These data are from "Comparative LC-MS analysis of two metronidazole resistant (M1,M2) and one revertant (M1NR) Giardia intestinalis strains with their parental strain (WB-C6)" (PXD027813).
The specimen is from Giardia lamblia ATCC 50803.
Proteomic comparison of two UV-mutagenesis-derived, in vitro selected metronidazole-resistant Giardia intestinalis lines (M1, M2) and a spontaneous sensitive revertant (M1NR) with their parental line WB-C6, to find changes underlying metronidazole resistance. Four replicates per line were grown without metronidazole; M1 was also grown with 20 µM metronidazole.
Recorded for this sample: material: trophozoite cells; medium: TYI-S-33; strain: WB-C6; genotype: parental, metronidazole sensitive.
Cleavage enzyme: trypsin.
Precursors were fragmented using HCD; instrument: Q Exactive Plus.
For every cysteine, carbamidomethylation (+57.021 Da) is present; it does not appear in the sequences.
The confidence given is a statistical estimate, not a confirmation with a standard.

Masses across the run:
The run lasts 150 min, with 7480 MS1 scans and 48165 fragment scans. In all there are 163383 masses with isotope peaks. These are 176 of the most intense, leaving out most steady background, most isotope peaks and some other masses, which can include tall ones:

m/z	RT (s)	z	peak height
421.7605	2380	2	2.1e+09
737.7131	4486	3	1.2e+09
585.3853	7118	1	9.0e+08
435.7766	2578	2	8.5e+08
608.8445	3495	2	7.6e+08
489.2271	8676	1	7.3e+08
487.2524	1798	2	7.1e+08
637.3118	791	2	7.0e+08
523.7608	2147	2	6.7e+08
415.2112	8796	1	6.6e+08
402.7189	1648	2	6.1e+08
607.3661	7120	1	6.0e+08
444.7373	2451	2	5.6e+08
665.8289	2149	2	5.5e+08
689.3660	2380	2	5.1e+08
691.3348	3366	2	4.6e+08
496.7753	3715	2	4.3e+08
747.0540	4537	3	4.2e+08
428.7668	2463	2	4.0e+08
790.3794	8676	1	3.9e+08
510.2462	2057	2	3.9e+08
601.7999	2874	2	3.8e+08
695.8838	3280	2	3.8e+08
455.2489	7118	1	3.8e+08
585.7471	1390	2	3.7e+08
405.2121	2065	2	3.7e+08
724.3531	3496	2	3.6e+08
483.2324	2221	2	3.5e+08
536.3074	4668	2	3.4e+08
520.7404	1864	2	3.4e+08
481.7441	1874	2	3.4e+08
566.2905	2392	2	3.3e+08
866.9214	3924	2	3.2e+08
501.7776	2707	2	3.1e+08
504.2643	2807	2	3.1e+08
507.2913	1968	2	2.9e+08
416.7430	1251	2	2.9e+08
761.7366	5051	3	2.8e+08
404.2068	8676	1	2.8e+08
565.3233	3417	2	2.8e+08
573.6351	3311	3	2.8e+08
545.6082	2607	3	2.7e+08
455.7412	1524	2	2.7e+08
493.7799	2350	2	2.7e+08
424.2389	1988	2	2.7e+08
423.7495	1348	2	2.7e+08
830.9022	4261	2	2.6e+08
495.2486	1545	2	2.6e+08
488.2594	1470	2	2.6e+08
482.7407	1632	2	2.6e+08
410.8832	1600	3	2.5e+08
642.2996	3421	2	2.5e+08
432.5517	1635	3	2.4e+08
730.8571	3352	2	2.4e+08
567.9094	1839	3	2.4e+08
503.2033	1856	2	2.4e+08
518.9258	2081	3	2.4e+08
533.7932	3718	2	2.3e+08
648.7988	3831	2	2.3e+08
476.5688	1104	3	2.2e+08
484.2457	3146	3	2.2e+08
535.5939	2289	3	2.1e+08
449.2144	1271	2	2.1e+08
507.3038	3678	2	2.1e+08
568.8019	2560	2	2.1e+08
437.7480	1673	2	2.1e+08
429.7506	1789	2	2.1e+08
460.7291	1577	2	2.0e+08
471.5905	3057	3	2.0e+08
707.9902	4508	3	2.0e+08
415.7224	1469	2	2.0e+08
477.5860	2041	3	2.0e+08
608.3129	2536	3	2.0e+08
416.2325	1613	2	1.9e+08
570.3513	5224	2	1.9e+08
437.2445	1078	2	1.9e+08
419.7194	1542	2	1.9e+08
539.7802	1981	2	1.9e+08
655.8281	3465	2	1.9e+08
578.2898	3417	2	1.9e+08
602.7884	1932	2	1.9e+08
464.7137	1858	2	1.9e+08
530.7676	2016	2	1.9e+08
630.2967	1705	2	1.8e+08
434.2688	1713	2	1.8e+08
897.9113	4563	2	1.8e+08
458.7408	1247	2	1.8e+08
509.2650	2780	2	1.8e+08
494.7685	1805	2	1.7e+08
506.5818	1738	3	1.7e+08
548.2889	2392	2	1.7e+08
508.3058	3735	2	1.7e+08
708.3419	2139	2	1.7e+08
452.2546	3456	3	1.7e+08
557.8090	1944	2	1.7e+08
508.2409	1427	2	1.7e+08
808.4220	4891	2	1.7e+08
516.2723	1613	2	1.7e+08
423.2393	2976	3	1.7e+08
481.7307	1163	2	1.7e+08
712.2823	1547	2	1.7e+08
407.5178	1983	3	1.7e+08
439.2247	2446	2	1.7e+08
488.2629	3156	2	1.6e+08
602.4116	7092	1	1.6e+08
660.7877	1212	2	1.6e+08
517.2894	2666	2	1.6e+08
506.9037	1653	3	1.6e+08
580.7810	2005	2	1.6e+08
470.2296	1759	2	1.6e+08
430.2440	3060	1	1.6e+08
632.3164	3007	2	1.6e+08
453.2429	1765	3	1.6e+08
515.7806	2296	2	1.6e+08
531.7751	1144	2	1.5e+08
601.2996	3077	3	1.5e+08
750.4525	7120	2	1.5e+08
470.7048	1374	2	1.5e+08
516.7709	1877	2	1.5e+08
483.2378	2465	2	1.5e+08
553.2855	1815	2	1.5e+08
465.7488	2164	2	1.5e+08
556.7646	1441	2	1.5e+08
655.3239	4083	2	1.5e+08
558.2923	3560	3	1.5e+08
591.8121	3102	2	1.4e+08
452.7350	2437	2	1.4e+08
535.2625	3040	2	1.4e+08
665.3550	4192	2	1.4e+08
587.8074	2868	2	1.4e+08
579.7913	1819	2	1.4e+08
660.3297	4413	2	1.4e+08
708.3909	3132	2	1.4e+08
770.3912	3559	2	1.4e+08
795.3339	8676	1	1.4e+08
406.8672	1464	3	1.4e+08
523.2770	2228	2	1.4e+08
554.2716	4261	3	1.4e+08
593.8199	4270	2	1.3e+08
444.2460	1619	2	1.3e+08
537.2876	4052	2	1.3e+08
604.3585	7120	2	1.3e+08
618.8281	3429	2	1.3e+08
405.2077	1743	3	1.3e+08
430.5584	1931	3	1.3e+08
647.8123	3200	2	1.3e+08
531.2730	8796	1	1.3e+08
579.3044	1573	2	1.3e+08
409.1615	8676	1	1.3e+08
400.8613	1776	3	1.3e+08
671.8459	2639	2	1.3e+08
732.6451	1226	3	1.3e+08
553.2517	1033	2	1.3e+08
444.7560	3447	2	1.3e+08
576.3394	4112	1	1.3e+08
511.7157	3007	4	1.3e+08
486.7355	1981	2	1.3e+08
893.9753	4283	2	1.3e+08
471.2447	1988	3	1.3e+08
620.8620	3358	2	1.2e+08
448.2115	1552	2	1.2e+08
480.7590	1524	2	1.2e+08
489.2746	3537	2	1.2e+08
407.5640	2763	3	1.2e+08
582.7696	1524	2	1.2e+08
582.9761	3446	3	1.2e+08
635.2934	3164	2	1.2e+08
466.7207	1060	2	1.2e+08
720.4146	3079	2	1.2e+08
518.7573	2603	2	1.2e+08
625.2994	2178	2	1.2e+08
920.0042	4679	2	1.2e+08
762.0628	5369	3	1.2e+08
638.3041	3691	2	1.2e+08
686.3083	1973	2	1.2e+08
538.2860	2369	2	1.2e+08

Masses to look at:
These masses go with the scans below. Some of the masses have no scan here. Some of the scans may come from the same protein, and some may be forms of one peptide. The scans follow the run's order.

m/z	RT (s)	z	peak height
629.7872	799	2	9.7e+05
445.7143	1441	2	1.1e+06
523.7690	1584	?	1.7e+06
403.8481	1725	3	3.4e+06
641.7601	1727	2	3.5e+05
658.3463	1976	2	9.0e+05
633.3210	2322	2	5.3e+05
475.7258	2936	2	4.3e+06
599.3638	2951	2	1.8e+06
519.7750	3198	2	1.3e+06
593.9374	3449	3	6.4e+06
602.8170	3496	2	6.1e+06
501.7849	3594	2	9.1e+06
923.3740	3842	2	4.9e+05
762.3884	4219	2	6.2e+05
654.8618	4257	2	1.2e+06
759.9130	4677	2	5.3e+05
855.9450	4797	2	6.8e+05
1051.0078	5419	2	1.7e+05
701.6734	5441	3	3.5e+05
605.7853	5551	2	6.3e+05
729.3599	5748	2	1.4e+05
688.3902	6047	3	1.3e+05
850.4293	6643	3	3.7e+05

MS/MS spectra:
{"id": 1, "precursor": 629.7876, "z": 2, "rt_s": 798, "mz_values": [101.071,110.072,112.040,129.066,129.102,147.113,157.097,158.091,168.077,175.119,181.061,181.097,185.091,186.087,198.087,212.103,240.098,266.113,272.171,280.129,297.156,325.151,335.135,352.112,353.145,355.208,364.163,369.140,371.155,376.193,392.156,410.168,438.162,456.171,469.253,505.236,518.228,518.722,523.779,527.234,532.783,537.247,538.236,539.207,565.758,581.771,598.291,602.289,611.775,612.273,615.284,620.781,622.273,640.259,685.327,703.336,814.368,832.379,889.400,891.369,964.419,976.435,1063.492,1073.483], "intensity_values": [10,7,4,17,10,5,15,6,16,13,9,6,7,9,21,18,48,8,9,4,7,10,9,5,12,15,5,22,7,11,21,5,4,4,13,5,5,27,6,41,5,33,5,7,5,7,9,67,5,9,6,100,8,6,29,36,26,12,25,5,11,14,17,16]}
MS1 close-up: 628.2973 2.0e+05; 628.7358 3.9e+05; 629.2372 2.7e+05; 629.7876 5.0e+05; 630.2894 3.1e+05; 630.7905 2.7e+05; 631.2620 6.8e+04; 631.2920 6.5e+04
Interpretation: QGPSGETPESNR, 0.99
Peak labels: 101.071 -> a1, 157.097 -> int PS-28, 158.091 -> a2, 168.077 -> b2-18, 175.119 -> y1, 185.091 -> int PS, 186.087 -> b2, 266.113 -> b3-17, 353.145 -> b4-17, 371.155 -> int PSGE, 376.193 -> y3, 410.168 -> b5-17, 505.236 -> y4, 537.247 -> y10^2, 539.207 -> b6-17, 565.758 -> y11^2, 602.289 -> y5, 620.781 -> precursor-18^2, 640.259 -> b7-17, 685.327 -> y6-18, 703.336 -> y6, 814.368 -> y7-18, 832.379 -> y7, 889.400 -> y8, 976.435 -> y9, 1073.483 -> y10

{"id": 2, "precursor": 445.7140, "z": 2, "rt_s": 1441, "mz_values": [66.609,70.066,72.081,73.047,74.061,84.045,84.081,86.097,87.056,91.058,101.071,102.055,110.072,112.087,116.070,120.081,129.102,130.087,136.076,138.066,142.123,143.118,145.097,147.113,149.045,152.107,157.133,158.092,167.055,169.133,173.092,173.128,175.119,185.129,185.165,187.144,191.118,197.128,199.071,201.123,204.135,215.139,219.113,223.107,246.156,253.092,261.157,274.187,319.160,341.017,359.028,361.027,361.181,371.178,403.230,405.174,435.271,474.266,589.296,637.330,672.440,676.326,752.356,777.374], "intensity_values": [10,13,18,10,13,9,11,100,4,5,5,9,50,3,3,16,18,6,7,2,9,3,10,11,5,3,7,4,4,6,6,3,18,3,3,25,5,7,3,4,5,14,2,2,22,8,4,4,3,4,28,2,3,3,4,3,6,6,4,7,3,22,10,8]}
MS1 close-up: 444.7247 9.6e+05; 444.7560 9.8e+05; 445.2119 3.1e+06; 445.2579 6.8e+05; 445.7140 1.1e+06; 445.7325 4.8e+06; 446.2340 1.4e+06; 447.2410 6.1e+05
Interpretation: TAEEDAVR, 0.60; alternatively HDSDFLR as its M+1 isotope, 0.05
The fragments do not clearly separate these candidates.
Peak labels, taking the likeliest candidate: 72.081 -> Imm-V, 74.061 -> a1, 84.045 -> Imm-E-18, 102.055 -> Imm-E, 112.087 -> Imm-R-17, 145.097 -> a2, 158.092 -> y1-17, 173.092 -> b2, 175.119 -> y1, 274.187 -> y2, 589.296 -> y5

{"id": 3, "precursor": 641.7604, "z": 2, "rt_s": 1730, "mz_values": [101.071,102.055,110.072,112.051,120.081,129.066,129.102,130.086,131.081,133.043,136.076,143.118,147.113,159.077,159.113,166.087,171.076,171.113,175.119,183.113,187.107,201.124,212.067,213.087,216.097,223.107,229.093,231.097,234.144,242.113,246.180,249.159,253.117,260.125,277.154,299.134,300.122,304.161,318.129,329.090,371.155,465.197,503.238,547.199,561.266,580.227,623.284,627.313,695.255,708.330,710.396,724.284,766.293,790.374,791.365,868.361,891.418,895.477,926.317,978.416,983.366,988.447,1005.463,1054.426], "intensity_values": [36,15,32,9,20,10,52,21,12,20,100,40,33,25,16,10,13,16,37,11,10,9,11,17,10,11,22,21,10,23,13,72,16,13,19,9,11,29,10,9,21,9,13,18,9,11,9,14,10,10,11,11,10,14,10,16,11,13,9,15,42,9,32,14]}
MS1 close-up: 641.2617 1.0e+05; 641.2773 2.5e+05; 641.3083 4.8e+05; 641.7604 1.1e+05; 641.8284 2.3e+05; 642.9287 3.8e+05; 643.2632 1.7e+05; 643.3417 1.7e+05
Interpretation: NNADCFEQER, 0.90
Peak labels: 101.071 -> Imm-Q, 102.055 -> Imm-E, 120.081 -> Imm-F, 133.043 -> Imm-C(cam), 175.119 -> y1, 212.067 -> b2-17, 229.093 -> b2, 304.161 -> y2, 561.266 -> y4, 708.330 -> y5, 868.361 -> y6, 1054.426 -> y8

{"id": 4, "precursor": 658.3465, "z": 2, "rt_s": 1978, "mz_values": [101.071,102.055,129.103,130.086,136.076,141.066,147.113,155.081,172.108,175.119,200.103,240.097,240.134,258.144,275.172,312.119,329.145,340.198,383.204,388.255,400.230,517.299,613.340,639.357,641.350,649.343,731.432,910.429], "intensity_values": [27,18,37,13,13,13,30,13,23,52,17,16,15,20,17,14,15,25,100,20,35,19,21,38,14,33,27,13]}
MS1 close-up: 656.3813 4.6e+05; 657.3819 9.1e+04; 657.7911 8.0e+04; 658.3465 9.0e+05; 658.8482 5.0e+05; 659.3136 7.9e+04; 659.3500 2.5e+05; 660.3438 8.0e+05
Interpretation: QAEQQTLEIQK, 0.99
Peak labels: 101.071 -> a1, 102.055 -> Imm-E, 129.103 -> y1-18, 130.086 -> y1-17, 147.113 -> y1, 172.108 -> a2, 200.103 -> b2, 258.144 -> y2-17, 275.172 -> y2, 312.119 -> b3-17, 329.145 -> b3, 388.255 -> y3, 517.299 -> y4, 649.343 -> precursor-18^2, 731.432 -> y6, 910.429 -> b8-18

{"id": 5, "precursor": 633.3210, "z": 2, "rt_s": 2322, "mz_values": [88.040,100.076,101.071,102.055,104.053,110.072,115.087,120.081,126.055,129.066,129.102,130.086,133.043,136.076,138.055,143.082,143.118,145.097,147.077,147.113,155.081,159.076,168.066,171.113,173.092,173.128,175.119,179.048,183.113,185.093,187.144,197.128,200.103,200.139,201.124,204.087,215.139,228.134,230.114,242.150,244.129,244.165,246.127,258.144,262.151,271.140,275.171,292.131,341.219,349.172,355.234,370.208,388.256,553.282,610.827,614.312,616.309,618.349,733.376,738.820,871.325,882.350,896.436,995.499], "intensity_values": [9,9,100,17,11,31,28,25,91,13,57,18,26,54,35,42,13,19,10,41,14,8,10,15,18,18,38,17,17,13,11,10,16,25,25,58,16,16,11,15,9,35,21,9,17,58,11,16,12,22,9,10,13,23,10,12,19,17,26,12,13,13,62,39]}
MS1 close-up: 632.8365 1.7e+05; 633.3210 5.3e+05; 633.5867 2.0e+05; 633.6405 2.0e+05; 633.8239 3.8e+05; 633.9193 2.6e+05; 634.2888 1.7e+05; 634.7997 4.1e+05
Interpretation: AAQVYDTELQK, 0.99
Peak labels: 88.040 -> Imm-D, 101.071 -> Imm-Q, 102.055 -> Imm-E, 115.087 -> a2, 129.102 -> y1-18, 130.086 -> y1-17, 136.076 -> Imm-Y, 143.082 -> b2, 147.113 -> y1, 258.144 -> y2-17, 271.140 -> b3, 275.171 -> y2, 370.208 -> b4, 388.256 -> y3, 553.282 -> y9-18^2, 618.349 -> y5, 733.376 -> y6, 896.436 -> y7, 995.499 -> y8

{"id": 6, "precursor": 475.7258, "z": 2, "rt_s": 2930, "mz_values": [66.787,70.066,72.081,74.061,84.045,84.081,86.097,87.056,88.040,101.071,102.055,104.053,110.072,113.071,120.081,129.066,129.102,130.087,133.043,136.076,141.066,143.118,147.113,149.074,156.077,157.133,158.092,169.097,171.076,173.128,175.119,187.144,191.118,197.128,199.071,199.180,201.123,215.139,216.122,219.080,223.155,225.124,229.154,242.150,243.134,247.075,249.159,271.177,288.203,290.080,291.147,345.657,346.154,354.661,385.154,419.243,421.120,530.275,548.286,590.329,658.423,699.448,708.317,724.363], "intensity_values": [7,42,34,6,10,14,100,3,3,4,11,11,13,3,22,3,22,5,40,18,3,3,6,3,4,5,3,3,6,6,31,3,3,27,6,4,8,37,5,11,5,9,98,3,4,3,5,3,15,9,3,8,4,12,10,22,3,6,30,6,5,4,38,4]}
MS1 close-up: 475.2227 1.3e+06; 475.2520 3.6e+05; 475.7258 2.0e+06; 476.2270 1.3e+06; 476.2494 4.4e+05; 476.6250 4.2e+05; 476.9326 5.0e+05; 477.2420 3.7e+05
Interpretation: ELCEMLR, 0.99
Peak labels: 84.045 -> Imm-E-18, 86.097 -> Imm-L/I, 102.055 -> a1, 104.053 -> Imm-M, 133.043 -> Imm-C(cam), 158.092 -> y1-17, 175.119 -> y1, 215.139 -> a2, 225.124 -> b2-18, 243.134 -> b2, 271.177 -> y2-17, 288.203 -> y2, 290.080 -> int CE, 345.657 -> y5-18^2, 354.661 -> y5^2, 385.154 -> b3-18, 419.243 -> y3, 421.120 -> int CEM, 530.275 -> y4-18, 548.286 -> y4, 708.317 -> y5

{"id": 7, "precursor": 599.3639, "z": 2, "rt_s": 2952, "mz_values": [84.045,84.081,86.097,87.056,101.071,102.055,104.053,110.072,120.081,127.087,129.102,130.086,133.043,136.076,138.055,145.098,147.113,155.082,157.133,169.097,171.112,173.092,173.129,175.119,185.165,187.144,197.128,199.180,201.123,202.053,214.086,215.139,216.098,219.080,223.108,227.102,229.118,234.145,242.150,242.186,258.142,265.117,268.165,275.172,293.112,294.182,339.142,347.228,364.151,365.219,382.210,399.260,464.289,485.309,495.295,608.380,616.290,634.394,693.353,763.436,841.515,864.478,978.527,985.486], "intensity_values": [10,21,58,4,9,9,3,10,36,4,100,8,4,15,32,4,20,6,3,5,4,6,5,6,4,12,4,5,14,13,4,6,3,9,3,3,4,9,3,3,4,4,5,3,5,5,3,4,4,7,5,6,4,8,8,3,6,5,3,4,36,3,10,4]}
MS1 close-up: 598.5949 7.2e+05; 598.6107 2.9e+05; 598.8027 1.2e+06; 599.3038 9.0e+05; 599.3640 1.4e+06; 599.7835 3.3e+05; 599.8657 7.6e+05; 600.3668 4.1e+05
Interpretation: DLKPANVLISK, 0.95
Peak labels: 84.081 -> Imm-K-17, 86.097 -> Imm-L/I, 87.056 -> Imm-N, 129.102 -> y1-18, 130.086 -> y1-17, 147.113 -> y1, 201.123 -> a2, 229.118 -> b2, 234.145 -> y2, 347.228 -> y3, 382.210 -> int PANV, 485.309 -> y9^2, 495.295 -> int PANVL, 608.380 -> int PANVLI, 841.515 -> y8

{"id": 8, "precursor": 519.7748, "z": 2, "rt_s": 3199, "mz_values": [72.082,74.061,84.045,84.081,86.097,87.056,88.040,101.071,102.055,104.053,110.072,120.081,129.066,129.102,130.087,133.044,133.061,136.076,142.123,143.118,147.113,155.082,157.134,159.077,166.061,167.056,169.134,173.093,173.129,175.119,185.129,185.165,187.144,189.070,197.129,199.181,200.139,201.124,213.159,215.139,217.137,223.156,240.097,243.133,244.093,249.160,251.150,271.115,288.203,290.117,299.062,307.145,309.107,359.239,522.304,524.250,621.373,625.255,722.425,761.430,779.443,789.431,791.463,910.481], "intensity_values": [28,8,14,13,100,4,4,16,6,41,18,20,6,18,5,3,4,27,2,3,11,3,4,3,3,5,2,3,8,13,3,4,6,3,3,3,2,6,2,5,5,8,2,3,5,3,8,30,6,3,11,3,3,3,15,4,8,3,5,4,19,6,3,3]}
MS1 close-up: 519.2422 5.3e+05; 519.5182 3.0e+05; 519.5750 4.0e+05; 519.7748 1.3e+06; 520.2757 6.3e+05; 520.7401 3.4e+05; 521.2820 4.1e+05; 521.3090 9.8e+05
Interpretation: GAMGTVYALR, 0.99
Peak labels: 72.082 -> Imm-V, 74.061 -> Imm-T, 86.097 -> Imm-L/I, 101.071 -> a2, 104.053 -> Imm-M, 129.066 -> b2, 136.076 -> Imm-Y, 157.134 -> int AL-28, 159.077 -> int GT, 173.129 -> int TV-28, 175.119 -> y1, 185.129 -> int AL, 189.070 -> int MG, 201.124 -> int TV, 288.203 -> y2, 290.117 -> int MGT, 359.239 -> y3, 522.304 -> y4, 621.373 -> y5, 722.425 -> y6, 761.430 -> y7-18, 779.443 -> y7, 910.481 -> y8

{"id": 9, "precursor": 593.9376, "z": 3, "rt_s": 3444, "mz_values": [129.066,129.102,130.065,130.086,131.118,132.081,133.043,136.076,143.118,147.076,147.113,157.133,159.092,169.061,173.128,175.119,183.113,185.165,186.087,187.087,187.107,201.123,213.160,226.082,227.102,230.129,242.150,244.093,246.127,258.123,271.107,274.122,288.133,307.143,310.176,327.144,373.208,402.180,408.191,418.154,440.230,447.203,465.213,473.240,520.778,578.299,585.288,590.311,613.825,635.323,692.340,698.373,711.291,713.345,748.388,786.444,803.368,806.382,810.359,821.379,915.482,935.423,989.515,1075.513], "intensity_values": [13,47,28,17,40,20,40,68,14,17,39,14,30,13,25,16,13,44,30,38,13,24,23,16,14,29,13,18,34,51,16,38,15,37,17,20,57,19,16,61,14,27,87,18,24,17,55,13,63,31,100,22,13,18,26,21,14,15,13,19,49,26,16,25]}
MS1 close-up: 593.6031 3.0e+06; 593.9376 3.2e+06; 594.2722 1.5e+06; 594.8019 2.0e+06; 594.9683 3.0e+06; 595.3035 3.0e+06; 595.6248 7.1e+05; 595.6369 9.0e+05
Interpretation: SEHEDIVYSEMVNAR as its M+1 isotope, 0.60; alternatively SGGGSTNSQIADDLQSDK, 0.10
The fragments do not clearly separate these candidates.
Peak labels, taking the likeliest candidate: 136.076 -> Imm-Y, 175.119 -> y1, 590.311 -> y5, 711.291 -> b6, 713.345 -> y12^2, 806.382 -> y7, 810.359 -> b7

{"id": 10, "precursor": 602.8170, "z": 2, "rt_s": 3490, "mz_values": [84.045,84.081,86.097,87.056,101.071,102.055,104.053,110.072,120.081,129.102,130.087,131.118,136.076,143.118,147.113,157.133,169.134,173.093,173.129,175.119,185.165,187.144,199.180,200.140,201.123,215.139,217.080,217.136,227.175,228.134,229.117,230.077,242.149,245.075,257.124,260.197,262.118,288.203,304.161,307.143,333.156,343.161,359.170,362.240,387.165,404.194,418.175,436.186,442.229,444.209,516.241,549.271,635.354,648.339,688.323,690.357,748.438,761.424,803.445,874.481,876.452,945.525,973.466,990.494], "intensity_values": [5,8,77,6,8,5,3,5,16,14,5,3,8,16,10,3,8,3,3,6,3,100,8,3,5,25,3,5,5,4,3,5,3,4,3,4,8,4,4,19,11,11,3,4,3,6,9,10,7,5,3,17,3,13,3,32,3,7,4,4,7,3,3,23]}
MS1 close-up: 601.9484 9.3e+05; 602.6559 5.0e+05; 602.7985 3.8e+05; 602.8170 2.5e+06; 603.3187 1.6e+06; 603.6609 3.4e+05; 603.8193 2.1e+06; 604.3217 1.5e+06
Interpretation: TLNDLVIECK, 0.99
Peak labels: 84.045 -> Imm-E-18, 84.081 -> Imm-K-17, 86.097 -> Imm-L/I, 87.056 -> Imm-N, 102.055 -> Imm-E, 129.102 -> y1-18, 130.087 -> y1-17, 147.113 -> y1, 187.144 -> a2, 200.140 -> int LN-28, 201.123 -> int DL-28, 215.139 -> b2, 228.134 -> int LN, 229.117 -> int DL, 230.077 -> int ND, 307.143 -> y2, 343.161 -> int LND, 418.175 -> y3-18, 436.186 -> y3, 442.229 -> int NDLV, 444.209 -> b4, 549.271 -> y4, 648.339 -> y5, 761.424 -> y6, 876.452 -> y7, 973.466 -> y8-17, 990.494 -> y8

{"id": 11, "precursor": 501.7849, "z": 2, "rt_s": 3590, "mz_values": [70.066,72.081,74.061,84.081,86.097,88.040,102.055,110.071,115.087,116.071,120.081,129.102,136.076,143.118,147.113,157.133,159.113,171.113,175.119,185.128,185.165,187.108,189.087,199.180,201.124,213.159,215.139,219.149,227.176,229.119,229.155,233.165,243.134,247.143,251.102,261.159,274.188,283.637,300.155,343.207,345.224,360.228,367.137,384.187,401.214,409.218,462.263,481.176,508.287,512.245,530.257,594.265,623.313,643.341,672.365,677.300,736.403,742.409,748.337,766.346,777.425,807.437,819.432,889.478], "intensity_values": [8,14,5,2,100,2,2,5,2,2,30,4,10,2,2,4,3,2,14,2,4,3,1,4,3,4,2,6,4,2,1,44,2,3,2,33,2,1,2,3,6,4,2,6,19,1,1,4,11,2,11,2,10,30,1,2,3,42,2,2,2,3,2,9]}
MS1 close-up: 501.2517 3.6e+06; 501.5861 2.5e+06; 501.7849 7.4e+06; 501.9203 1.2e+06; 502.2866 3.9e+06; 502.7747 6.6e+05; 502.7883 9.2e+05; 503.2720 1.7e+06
Interpretation: IFVLEPER, 0.99
Peak labels: 70.066 -> Imm-P, 72.081 -> Imm-V, 86.097 -> Imm-L/I, 102.055 -> Imm-E, 120.081 -> Imm-F, 175.119 -> y1, 185.165 -> int VL-28, 213.159 -> int VL, 215.139 -> int LE-28, 219.149 -> int FV-28, 233.165 -> a2, 243.134 -> int LE, 247.143 -> int FV, 261.159 -> b2, 360.228 -> b3, 384.187 -> y3-17, 401.214 -> y3, 512.245 -> y4-18, 530.257 -> y4, 643.341 -> y5, 742.409 -> y6, 889.478 -> y7

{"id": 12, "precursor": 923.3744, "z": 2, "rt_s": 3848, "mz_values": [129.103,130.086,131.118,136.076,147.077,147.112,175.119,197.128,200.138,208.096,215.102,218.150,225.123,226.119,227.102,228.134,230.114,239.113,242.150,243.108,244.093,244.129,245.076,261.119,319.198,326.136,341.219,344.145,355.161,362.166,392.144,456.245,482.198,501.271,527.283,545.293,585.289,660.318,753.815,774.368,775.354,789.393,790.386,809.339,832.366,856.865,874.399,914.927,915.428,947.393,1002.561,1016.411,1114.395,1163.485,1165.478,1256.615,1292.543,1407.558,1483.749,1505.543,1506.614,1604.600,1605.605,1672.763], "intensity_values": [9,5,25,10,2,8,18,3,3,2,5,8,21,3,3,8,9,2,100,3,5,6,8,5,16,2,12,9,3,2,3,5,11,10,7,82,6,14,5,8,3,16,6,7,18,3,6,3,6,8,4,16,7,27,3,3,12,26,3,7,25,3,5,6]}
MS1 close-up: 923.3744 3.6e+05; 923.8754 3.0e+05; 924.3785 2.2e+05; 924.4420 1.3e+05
Interpretation: LQVDEFS(+79.97)DGDDPETAK, 0.99
Peak labels: 129.103 -> y1-18, 130.086 -> y1-17, 147.112 -> y1, 200.138 -> y2-18, 215.102 -> int VD, 218.150 -> y2, 225.123 -> b2-17, 227.102 -> int PE, 228.134 -> int QV, 242.150 -> b2, 245.076 -> int DE, 319.198 -> y3, 326.136 -> int VDE-18, 341.219 -> b3, 344.145 -> int VDE, 392.144 -> int DEF, 456.245 -> b4, 527.283 -> y5-18, 545.293 -> y5, 585.289 -> b5, 660.318 -> y6, 753.815 -> y14-98^2, 775.354 -> y7, 832.366 -> y8, 947.393 -> y9, 1016.411 -> y10-98, 1114.395 -> y10, 1163.485 -> y11-98, 1407.558 -> y13-98, 1505.543 -> y13, 1506.614 -> y14-98, 1604.600 -> y14, 1605.605 -> y14 iso1

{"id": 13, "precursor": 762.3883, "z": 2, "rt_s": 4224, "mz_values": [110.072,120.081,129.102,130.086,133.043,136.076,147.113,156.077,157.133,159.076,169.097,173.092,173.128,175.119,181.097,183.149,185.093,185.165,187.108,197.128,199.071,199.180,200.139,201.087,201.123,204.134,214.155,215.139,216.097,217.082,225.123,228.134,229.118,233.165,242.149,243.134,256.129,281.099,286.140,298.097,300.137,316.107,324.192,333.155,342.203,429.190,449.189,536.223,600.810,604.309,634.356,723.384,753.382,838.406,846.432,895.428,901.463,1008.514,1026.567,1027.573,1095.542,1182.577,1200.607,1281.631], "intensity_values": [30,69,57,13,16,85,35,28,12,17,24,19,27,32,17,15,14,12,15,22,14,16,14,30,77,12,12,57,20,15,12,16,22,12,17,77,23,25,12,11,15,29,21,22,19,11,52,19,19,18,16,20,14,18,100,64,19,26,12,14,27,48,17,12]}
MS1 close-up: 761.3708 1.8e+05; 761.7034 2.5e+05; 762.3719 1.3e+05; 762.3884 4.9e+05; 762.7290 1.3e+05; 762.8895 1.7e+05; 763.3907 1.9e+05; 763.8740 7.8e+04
Interpretation: ELVSSLGDTYNGLR, 0.99
Peak labels: 136.076 -> Imm-Y, 175.119 -> y1, 215.139 -> a2, 225.123 -> b2-18, 243.134 -> b2, 286.140 -> int LGD, 324.192 -> b3-18, 342.203 -> b3, 723.384 -> y6, 753.382 -> precursor-18^2, 838.406 -> y7, 895.428 -> y8, 1008.514 -> y9, 1095.542 -> y10, 1182.577 -> y11

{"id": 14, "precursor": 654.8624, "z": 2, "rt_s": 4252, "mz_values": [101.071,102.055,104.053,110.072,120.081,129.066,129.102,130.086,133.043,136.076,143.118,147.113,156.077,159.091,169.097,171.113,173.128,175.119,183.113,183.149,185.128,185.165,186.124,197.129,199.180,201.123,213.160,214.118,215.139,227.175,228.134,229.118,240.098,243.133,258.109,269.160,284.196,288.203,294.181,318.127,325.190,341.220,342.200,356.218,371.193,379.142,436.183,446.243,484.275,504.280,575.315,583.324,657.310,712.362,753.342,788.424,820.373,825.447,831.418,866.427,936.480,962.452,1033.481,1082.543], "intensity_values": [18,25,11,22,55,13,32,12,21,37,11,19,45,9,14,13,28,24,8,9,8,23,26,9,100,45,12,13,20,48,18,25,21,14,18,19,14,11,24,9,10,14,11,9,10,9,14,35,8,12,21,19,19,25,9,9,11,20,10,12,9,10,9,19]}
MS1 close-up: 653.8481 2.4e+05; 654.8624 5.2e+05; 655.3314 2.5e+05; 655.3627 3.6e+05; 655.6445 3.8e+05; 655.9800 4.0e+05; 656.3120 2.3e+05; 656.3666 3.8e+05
Interpretation: LIEQIETNVLH, 0.99
Peak labels: 101.071 -> Imm-Q, 102.055 -> Imm-E, 110.072 -> Imm-H, 156.077 -> y1, 199.180 -> a2, 227.175 -> b2, 269.160 -> y2, 356.218 -> b3, 371.193 -> int IEQ, 484.275 -> b4, 583.324 -> y5, 712.362 -> y6, 825.447 -> y7, 936.480 -> y8-17, 1082.543 -> y9

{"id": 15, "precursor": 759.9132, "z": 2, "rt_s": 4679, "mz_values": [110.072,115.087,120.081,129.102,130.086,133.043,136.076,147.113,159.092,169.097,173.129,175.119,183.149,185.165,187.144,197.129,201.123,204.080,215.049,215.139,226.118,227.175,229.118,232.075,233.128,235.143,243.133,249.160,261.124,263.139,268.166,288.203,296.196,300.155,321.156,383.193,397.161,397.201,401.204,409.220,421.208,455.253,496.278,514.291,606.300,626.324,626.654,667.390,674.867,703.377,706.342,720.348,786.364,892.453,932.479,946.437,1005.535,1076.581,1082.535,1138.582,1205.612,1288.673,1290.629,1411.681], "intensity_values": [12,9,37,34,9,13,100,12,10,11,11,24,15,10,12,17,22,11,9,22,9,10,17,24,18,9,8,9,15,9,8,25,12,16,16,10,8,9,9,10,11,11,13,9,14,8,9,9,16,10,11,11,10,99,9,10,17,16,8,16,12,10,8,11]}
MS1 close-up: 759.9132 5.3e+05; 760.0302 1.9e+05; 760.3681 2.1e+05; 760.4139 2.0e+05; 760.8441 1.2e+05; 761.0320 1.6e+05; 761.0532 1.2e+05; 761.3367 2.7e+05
Interpretation: LTVEALPTVADAYR, 0.99
Peak labels: 136.076 -> Imm-Y, 175.119 -> y1, 187.144 -> a2, 197.129 -> b2-18, 215.139 -> b2, 296.196 -> b3-18, 300.155 -> int VEA, 321.156 -> y2-17, 401.204 -> int TVEA, 409.220 -> y3, 496.278 -> b5-18, 514.291 -> b5, 703.377 -> y13^2, 892.453 -> y8, 1005.535 -> y9, 1076.581 -> y10, 1205.612 -> y11

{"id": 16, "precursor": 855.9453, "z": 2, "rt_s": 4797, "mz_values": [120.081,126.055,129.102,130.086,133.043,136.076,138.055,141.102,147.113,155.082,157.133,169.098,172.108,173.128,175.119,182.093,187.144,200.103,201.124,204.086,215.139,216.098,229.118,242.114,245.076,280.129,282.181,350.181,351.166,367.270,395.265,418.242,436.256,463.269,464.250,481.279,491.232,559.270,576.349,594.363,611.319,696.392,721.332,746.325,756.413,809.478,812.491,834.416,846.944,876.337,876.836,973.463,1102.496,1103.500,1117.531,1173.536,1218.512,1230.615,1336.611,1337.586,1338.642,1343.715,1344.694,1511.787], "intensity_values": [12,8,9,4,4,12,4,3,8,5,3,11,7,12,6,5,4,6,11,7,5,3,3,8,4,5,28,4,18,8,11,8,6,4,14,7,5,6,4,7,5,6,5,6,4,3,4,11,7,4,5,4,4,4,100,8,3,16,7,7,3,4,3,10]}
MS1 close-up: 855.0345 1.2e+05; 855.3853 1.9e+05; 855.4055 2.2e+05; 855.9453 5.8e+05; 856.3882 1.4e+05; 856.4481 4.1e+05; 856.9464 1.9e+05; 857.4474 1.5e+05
Interpretation: no confident match

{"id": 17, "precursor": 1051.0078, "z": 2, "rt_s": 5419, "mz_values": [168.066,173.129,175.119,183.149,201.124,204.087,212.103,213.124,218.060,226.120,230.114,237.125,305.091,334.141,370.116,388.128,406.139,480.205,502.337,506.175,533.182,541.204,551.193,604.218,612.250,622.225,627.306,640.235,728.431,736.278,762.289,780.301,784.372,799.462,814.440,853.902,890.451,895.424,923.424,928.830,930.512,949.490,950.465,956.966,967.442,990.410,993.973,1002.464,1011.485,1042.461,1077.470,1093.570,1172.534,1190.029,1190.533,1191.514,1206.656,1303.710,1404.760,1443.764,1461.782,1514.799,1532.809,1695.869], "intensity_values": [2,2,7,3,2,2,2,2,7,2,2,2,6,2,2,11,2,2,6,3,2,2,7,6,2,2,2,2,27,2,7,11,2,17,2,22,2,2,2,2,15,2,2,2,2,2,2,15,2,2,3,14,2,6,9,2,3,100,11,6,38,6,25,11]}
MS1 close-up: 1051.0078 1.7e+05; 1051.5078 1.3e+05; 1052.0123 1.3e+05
Interpretation: CGSTYAGTPLYMAPETLIR, 0.99
Peak labels: 175.119 -> y1, 212.103 -> int AGT-18, 218.060 -> b2, 230.114 -> int AGT, 305.091 -> b3, 388.128 -> b4-18, 406.139 -> b4, 502.337 -> y4, 551.193 -> b5-18, 622.225 -> b6-18, 640.235 -> b6, 728.431 -> y6, 780.301 -> b8-18, 799.462 -> y7, 890.451 -> y16-17^2, 930.512 -> y8, 1093.570 -> y9, 1206.656 -> y10, 1303.710 -> y11, 1404.760 -> y12, 1443.764 -> y13-18, 1461.782 -> y13, 1514.799 -> y14-18, 1532.809 -> y14, 1695.869 -> y15

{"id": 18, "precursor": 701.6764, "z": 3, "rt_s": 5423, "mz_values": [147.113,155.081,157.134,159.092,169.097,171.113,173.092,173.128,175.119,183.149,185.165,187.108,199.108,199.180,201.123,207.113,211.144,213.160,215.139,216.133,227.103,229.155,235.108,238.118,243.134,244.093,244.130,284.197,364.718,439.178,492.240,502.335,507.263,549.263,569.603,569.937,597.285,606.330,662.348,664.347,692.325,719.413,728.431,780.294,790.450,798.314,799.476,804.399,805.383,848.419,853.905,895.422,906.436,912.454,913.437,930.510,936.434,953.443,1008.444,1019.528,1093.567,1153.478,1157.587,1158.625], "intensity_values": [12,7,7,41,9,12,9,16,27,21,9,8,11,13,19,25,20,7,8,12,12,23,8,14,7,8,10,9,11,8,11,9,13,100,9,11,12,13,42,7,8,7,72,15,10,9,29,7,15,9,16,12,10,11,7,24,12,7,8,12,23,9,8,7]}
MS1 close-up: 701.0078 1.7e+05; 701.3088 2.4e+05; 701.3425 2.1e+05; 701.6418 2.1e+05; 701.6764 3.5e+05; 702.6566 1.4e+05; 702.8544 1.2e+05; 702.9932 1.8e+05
Interpretation: CGSTYAGTPLYMAPETLIR as its M+2 isotope, 0.90
Peak labels: 175.119 -> y1, 364.718 -> y6^2, 502.335 -> y4, 728.431 -> y6, 780.294 -> b8-18, 798.314 -> b8, 799.476 -> y7, 930.510 -> y8, 1008.444 -> b10, 1093.567 -> y9

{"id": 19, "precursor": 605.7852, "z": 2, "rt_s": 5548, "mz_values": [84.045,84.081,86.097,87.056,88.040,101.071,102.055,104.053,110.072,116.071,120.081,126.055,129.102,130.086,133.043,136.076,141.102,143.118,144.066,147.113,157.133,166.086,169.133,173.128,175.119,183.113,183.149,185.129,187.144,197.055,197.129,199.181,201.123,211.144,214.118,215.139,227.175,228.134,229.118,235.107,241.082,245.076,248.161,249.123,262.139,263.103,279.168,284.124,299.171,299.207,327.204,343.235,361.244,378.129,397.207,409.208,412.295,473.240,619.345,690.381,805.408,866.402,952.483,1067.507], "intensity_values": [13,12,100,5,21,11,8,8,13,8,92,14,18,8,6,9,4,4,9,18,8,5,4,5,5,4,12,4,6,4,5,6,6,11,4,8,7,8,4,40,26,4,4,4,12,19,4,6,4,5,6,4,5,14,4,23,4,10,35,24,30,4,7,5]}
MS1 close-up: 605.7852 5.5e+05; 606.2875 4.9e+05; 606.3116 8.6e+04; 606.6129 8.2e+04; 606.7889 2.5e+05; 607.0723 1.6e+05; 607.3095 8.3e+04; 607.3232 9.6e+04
Interpretation: (+42.01)-TDFDAPIFDK, 0.99
Peak labels: 84.081 -> Imm-K-17, 86.097 -> Imm-L/I, 88.040 -> Imm-D, 116.071 -> a1, 120.081 -> Imm-F, 129.102 -> y1-18, 130.086 -> y1-17, 144.066 -> b1, 147.113 -> y1, 183.149 -> int PI-28, 211.144 -> int PI, 235.107 -> int DF-28, 241.082 -> b2-18, 262.139 -> y2, 263.103 -> int DF, 284.124 -> int DAP, 378.129 -> int DFD, 397.207 -> int DAPI, 409.208 -> y3, 473.240 -> int PIFD, 619.345 -> y5, 690.381 -> y6, 805.408 -> y7, 952.483 -> y8, 1067.507 -> y9

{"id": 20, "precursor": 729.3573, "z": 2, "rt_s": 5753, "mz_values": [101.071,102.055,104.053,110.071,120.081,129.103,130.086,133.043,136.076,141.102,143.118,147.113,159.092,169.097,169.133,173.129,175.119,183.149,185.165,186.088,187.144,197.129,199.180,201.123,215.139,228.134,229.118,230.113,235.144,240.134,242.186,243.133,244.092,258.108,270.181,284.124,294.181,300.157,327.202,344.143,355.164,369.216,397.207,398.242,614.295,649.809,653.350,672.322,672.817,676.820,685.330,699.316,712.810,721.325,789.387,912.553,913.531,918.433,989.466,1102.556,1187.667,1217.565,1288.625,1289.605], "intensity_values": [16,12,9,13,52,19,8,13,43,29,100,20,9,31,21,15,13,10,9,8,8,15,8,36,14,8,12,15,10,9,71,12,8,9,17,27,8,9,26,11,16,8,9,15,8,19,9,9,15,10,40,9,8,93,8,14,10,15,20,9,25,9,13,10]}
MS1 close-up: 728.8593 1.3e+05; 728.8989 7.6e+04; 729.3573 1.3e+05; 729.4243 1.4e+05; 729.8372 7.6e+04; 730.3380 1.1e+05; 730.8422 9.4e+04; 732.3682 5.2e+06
Interpretation: APADLAEFNSFFK as its M+1 isotope, 0.99
Peak labels: 102.055 -> Imm-E, 120.081 -> Imm-F, 129.103 -> y1-18, 130.086 -> y1-17, 141.102 -> a2, 147.113 -> y1, 169.097 -> b2, 240.134 -> b3, 284.124 -> int PAD, 294.181 -> y2, 300.157 -> int ADL, 355.164 -> b4, 397.207 -> int PADL, 789.387 -> y6, 918.433 -> y7, 989.466 -> y8, 1102.556 -> y9, 1217.565 -> y10, 1288.625 -> y11

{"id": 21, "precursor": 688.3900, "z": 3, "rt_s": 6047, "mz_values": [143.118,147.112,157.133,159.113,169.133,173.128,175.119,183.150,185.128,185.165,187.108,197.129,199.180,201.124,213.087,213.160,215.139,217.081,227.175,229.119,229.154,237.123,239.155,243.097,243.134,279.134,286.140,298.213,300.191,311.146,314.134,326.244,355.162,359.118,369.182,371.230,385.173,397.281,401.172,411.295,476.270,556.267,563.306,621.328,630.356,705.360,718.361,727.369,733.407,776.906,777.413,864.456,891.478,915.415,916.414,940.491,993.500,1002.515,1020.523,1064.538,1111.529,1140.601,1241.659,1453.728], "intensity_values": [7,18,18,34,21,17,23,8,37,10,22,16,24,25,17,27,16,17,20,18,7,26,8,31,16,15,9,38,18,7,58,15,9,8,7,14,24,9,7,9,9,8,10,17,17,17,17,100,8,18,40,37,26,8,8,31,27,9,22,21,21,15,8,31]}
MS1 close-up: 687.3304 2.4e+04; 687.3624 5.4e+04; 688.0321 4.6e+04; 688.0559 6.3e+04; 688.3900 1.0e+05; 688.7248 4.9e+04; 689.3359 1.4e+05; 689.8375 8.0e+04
Interpretation: LAIIVVPDTSIDDTLAHLR as its M+1 isotope, 0.99
Peak labels: 157.133 -> a2, 175.119 -> y1, 185.128 -> b2, 298.213 -> b3, 314.134 -> int PDT, 326.244 -> int IIV, 397.281 -> int AIIV, 411.295 -> b4, 621.328 -> y11^2, 718.361 -> y13-18^2, 727.369 -> y13^2, 776.906 -> y14^2, 777.413 -> y14^2 iso1, 940.491 -> y8, 1140.601 -> y10, 1241.659 -> y11, 1453.728 -> y13

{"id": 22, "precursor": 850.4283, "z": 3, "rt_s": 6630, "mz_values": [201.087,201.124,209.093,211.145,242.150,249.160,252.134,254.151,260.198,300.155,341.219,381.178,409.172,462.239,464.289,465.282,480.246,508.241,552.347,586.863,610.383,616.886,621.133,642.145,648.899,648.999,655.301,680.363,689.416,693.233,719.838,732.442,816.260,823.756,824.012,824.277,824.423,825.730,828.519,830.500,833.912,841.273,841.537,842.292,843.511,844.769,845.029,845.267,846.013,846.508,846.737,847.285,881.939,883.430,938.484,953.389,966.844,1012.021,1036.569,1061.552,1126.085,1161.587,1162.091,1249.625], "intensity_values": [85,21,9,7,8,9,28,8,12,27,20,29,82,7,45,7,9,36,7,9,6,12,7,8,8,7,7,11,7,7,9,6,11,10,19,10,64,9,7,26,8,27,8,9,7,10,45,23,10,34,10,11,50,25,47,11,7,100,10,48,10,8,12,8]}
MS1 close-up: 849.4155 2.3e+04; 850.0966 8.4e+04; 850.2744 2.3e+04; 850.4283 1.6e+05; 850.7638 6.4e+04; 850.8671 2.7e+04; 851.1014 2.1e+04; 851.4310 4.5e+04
Interpretation: EPAEVFIDGWRPDLSGVTDGFIK as its M+1 isotope, 0.99
Peak labels: 201.087 -> int AE, 201.124 -> int LS, 209.093 -> b2-18, 260.198 -> y2, 300.155 -> int AEV, 409.172 -> b4-18, 462.239 -> y9^2, 464.289 -> y4, 508.241 -> b5-18, 655.301 -> b6-18, 680.363 -> y6, 824.423 -> y15^2, 881.939 -> y16^2, 883.430 -> b8-18, 938.484 -> y17^2, 1012.021 -> y18^2, 1036.569 -> y10, 1061.552 -> y19^2, 1126.085 -> y20^2, 1161.587 -> y21^2, 1162.091 -> y21^2 iso1

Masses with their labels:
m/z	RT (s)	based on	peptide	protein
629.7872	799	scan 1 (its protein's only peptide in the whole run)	QGPSGETPESNR	Uncharacterized protein (A8B9B4) (rests on one peptide)
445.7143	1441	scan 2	TAEEDAVR (uncertain)	Dynein heavy chain (A8BNB4), if the peptide is right
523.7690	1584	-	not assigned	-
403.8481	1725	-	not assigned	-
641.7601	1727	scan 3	NNADCFEQER	Dynein heavy chain (A8BNB4)
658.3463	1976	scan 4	QAEQQTLEIQK	Dynein heavy chain (A8BNB4)
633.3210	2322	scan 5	AAQVYDTELQK	Dynein heavy chain (A8BNB4)
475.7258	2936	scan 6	ELCEMLR	non-specific serine/threonine protein kinase (A8B8Y7)
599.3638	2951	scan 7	DLKPANVLISK	non-specific serine/threonine protein kinase (A8B8Y7)
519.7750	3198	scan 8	GAMGTVYALR	non-specific serine/threonine protein kinase (A8B8Y7)
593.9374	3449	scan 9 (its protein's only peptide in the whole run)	SEHEDIVYSEMVNAR as its M+1 isotope (uncertain)	Uncharacterized protein (A8B9B4), if the peptide is right (rests on one peptide)
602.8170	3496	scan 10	TLNDLVIECK	non-specific serine/threonine protein kinase (A8B8Y7)
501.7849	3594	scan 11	IFVLEPER	non-specific serine/threonine protein kinase (A8B8Y7)
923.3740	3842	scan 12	LQVDEFS(+79.97)DGDDPETAK	Qa-SNARE 3 (E2RTW9)
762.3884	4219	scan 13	ELVSSLGDTYNGLR	Dynein heavy chain (A8BNB4)
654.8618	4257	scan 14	LIEQIETNVLH	Qa-SNARE 3 (E2RTW9)
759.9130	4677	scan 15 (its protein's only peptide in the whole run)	LTVEALPTVADAYR	3' exoribonuclease (A8BNT9) (rests on one peptide)
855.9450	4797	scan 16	not assigned	-
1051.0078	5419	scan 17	CGSTYAGTPLYMAPETLIR	non-specific serine/threonine protein kinase (A8B8Y7)
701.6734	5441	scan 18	CGSTYAGTPLYMAPETLIR as its M+2 isotope	non-specific serine/threonine protein kinase (A8B8Y7)
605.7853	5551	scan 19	(+42.01)-TDFDAPIFDK	Qa-SNARE 3 (E2RTW9)
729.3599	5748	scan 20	APADLAEFNSFFK as its M+1 isotope	Dynein heavy chain (A8BNB4)
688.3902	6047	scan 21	LAIIVVPDTSIDDTLAHLR as its M+1 isotope	Dynein heavy chain (A8BNB4)
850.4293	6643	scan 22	EPAEVFIDGWRPDLSGVTDGFIK as its M+1 isotope	non-specific serine/threonine protein kinase (A8B8Y7)

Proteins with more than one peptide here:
- Scans 3, 4, 5, 13, 20 and 21: 6 peptides of Dynein heavy chain (GL50803_0093736, A8BNB4). These scans cover residues 492-502, 979-991, 2352-2370, 2832-2845, 3327-3336 and 3801-3811 of its 4773 residues. Scan 2 may belong here too.
- Scans 6, 7, 8, 10, 11, 17, 18 and 22: 7 peptides of non-specific serine/threonine protein kinase (GL50803_00101534, A8B8Y7). These scans cover residues 34-43, 104-113, 158-168, 187-205, 237-259, 265-272 and 278-284 of its 285 residues.
- Scans 12, 14 and 19: 3 peptides of Qa-SNARE 3 (GL50803_0096994, E2RTW9). These scans cover residues 2-11, 14-29 and 244-254 of its 307 residues.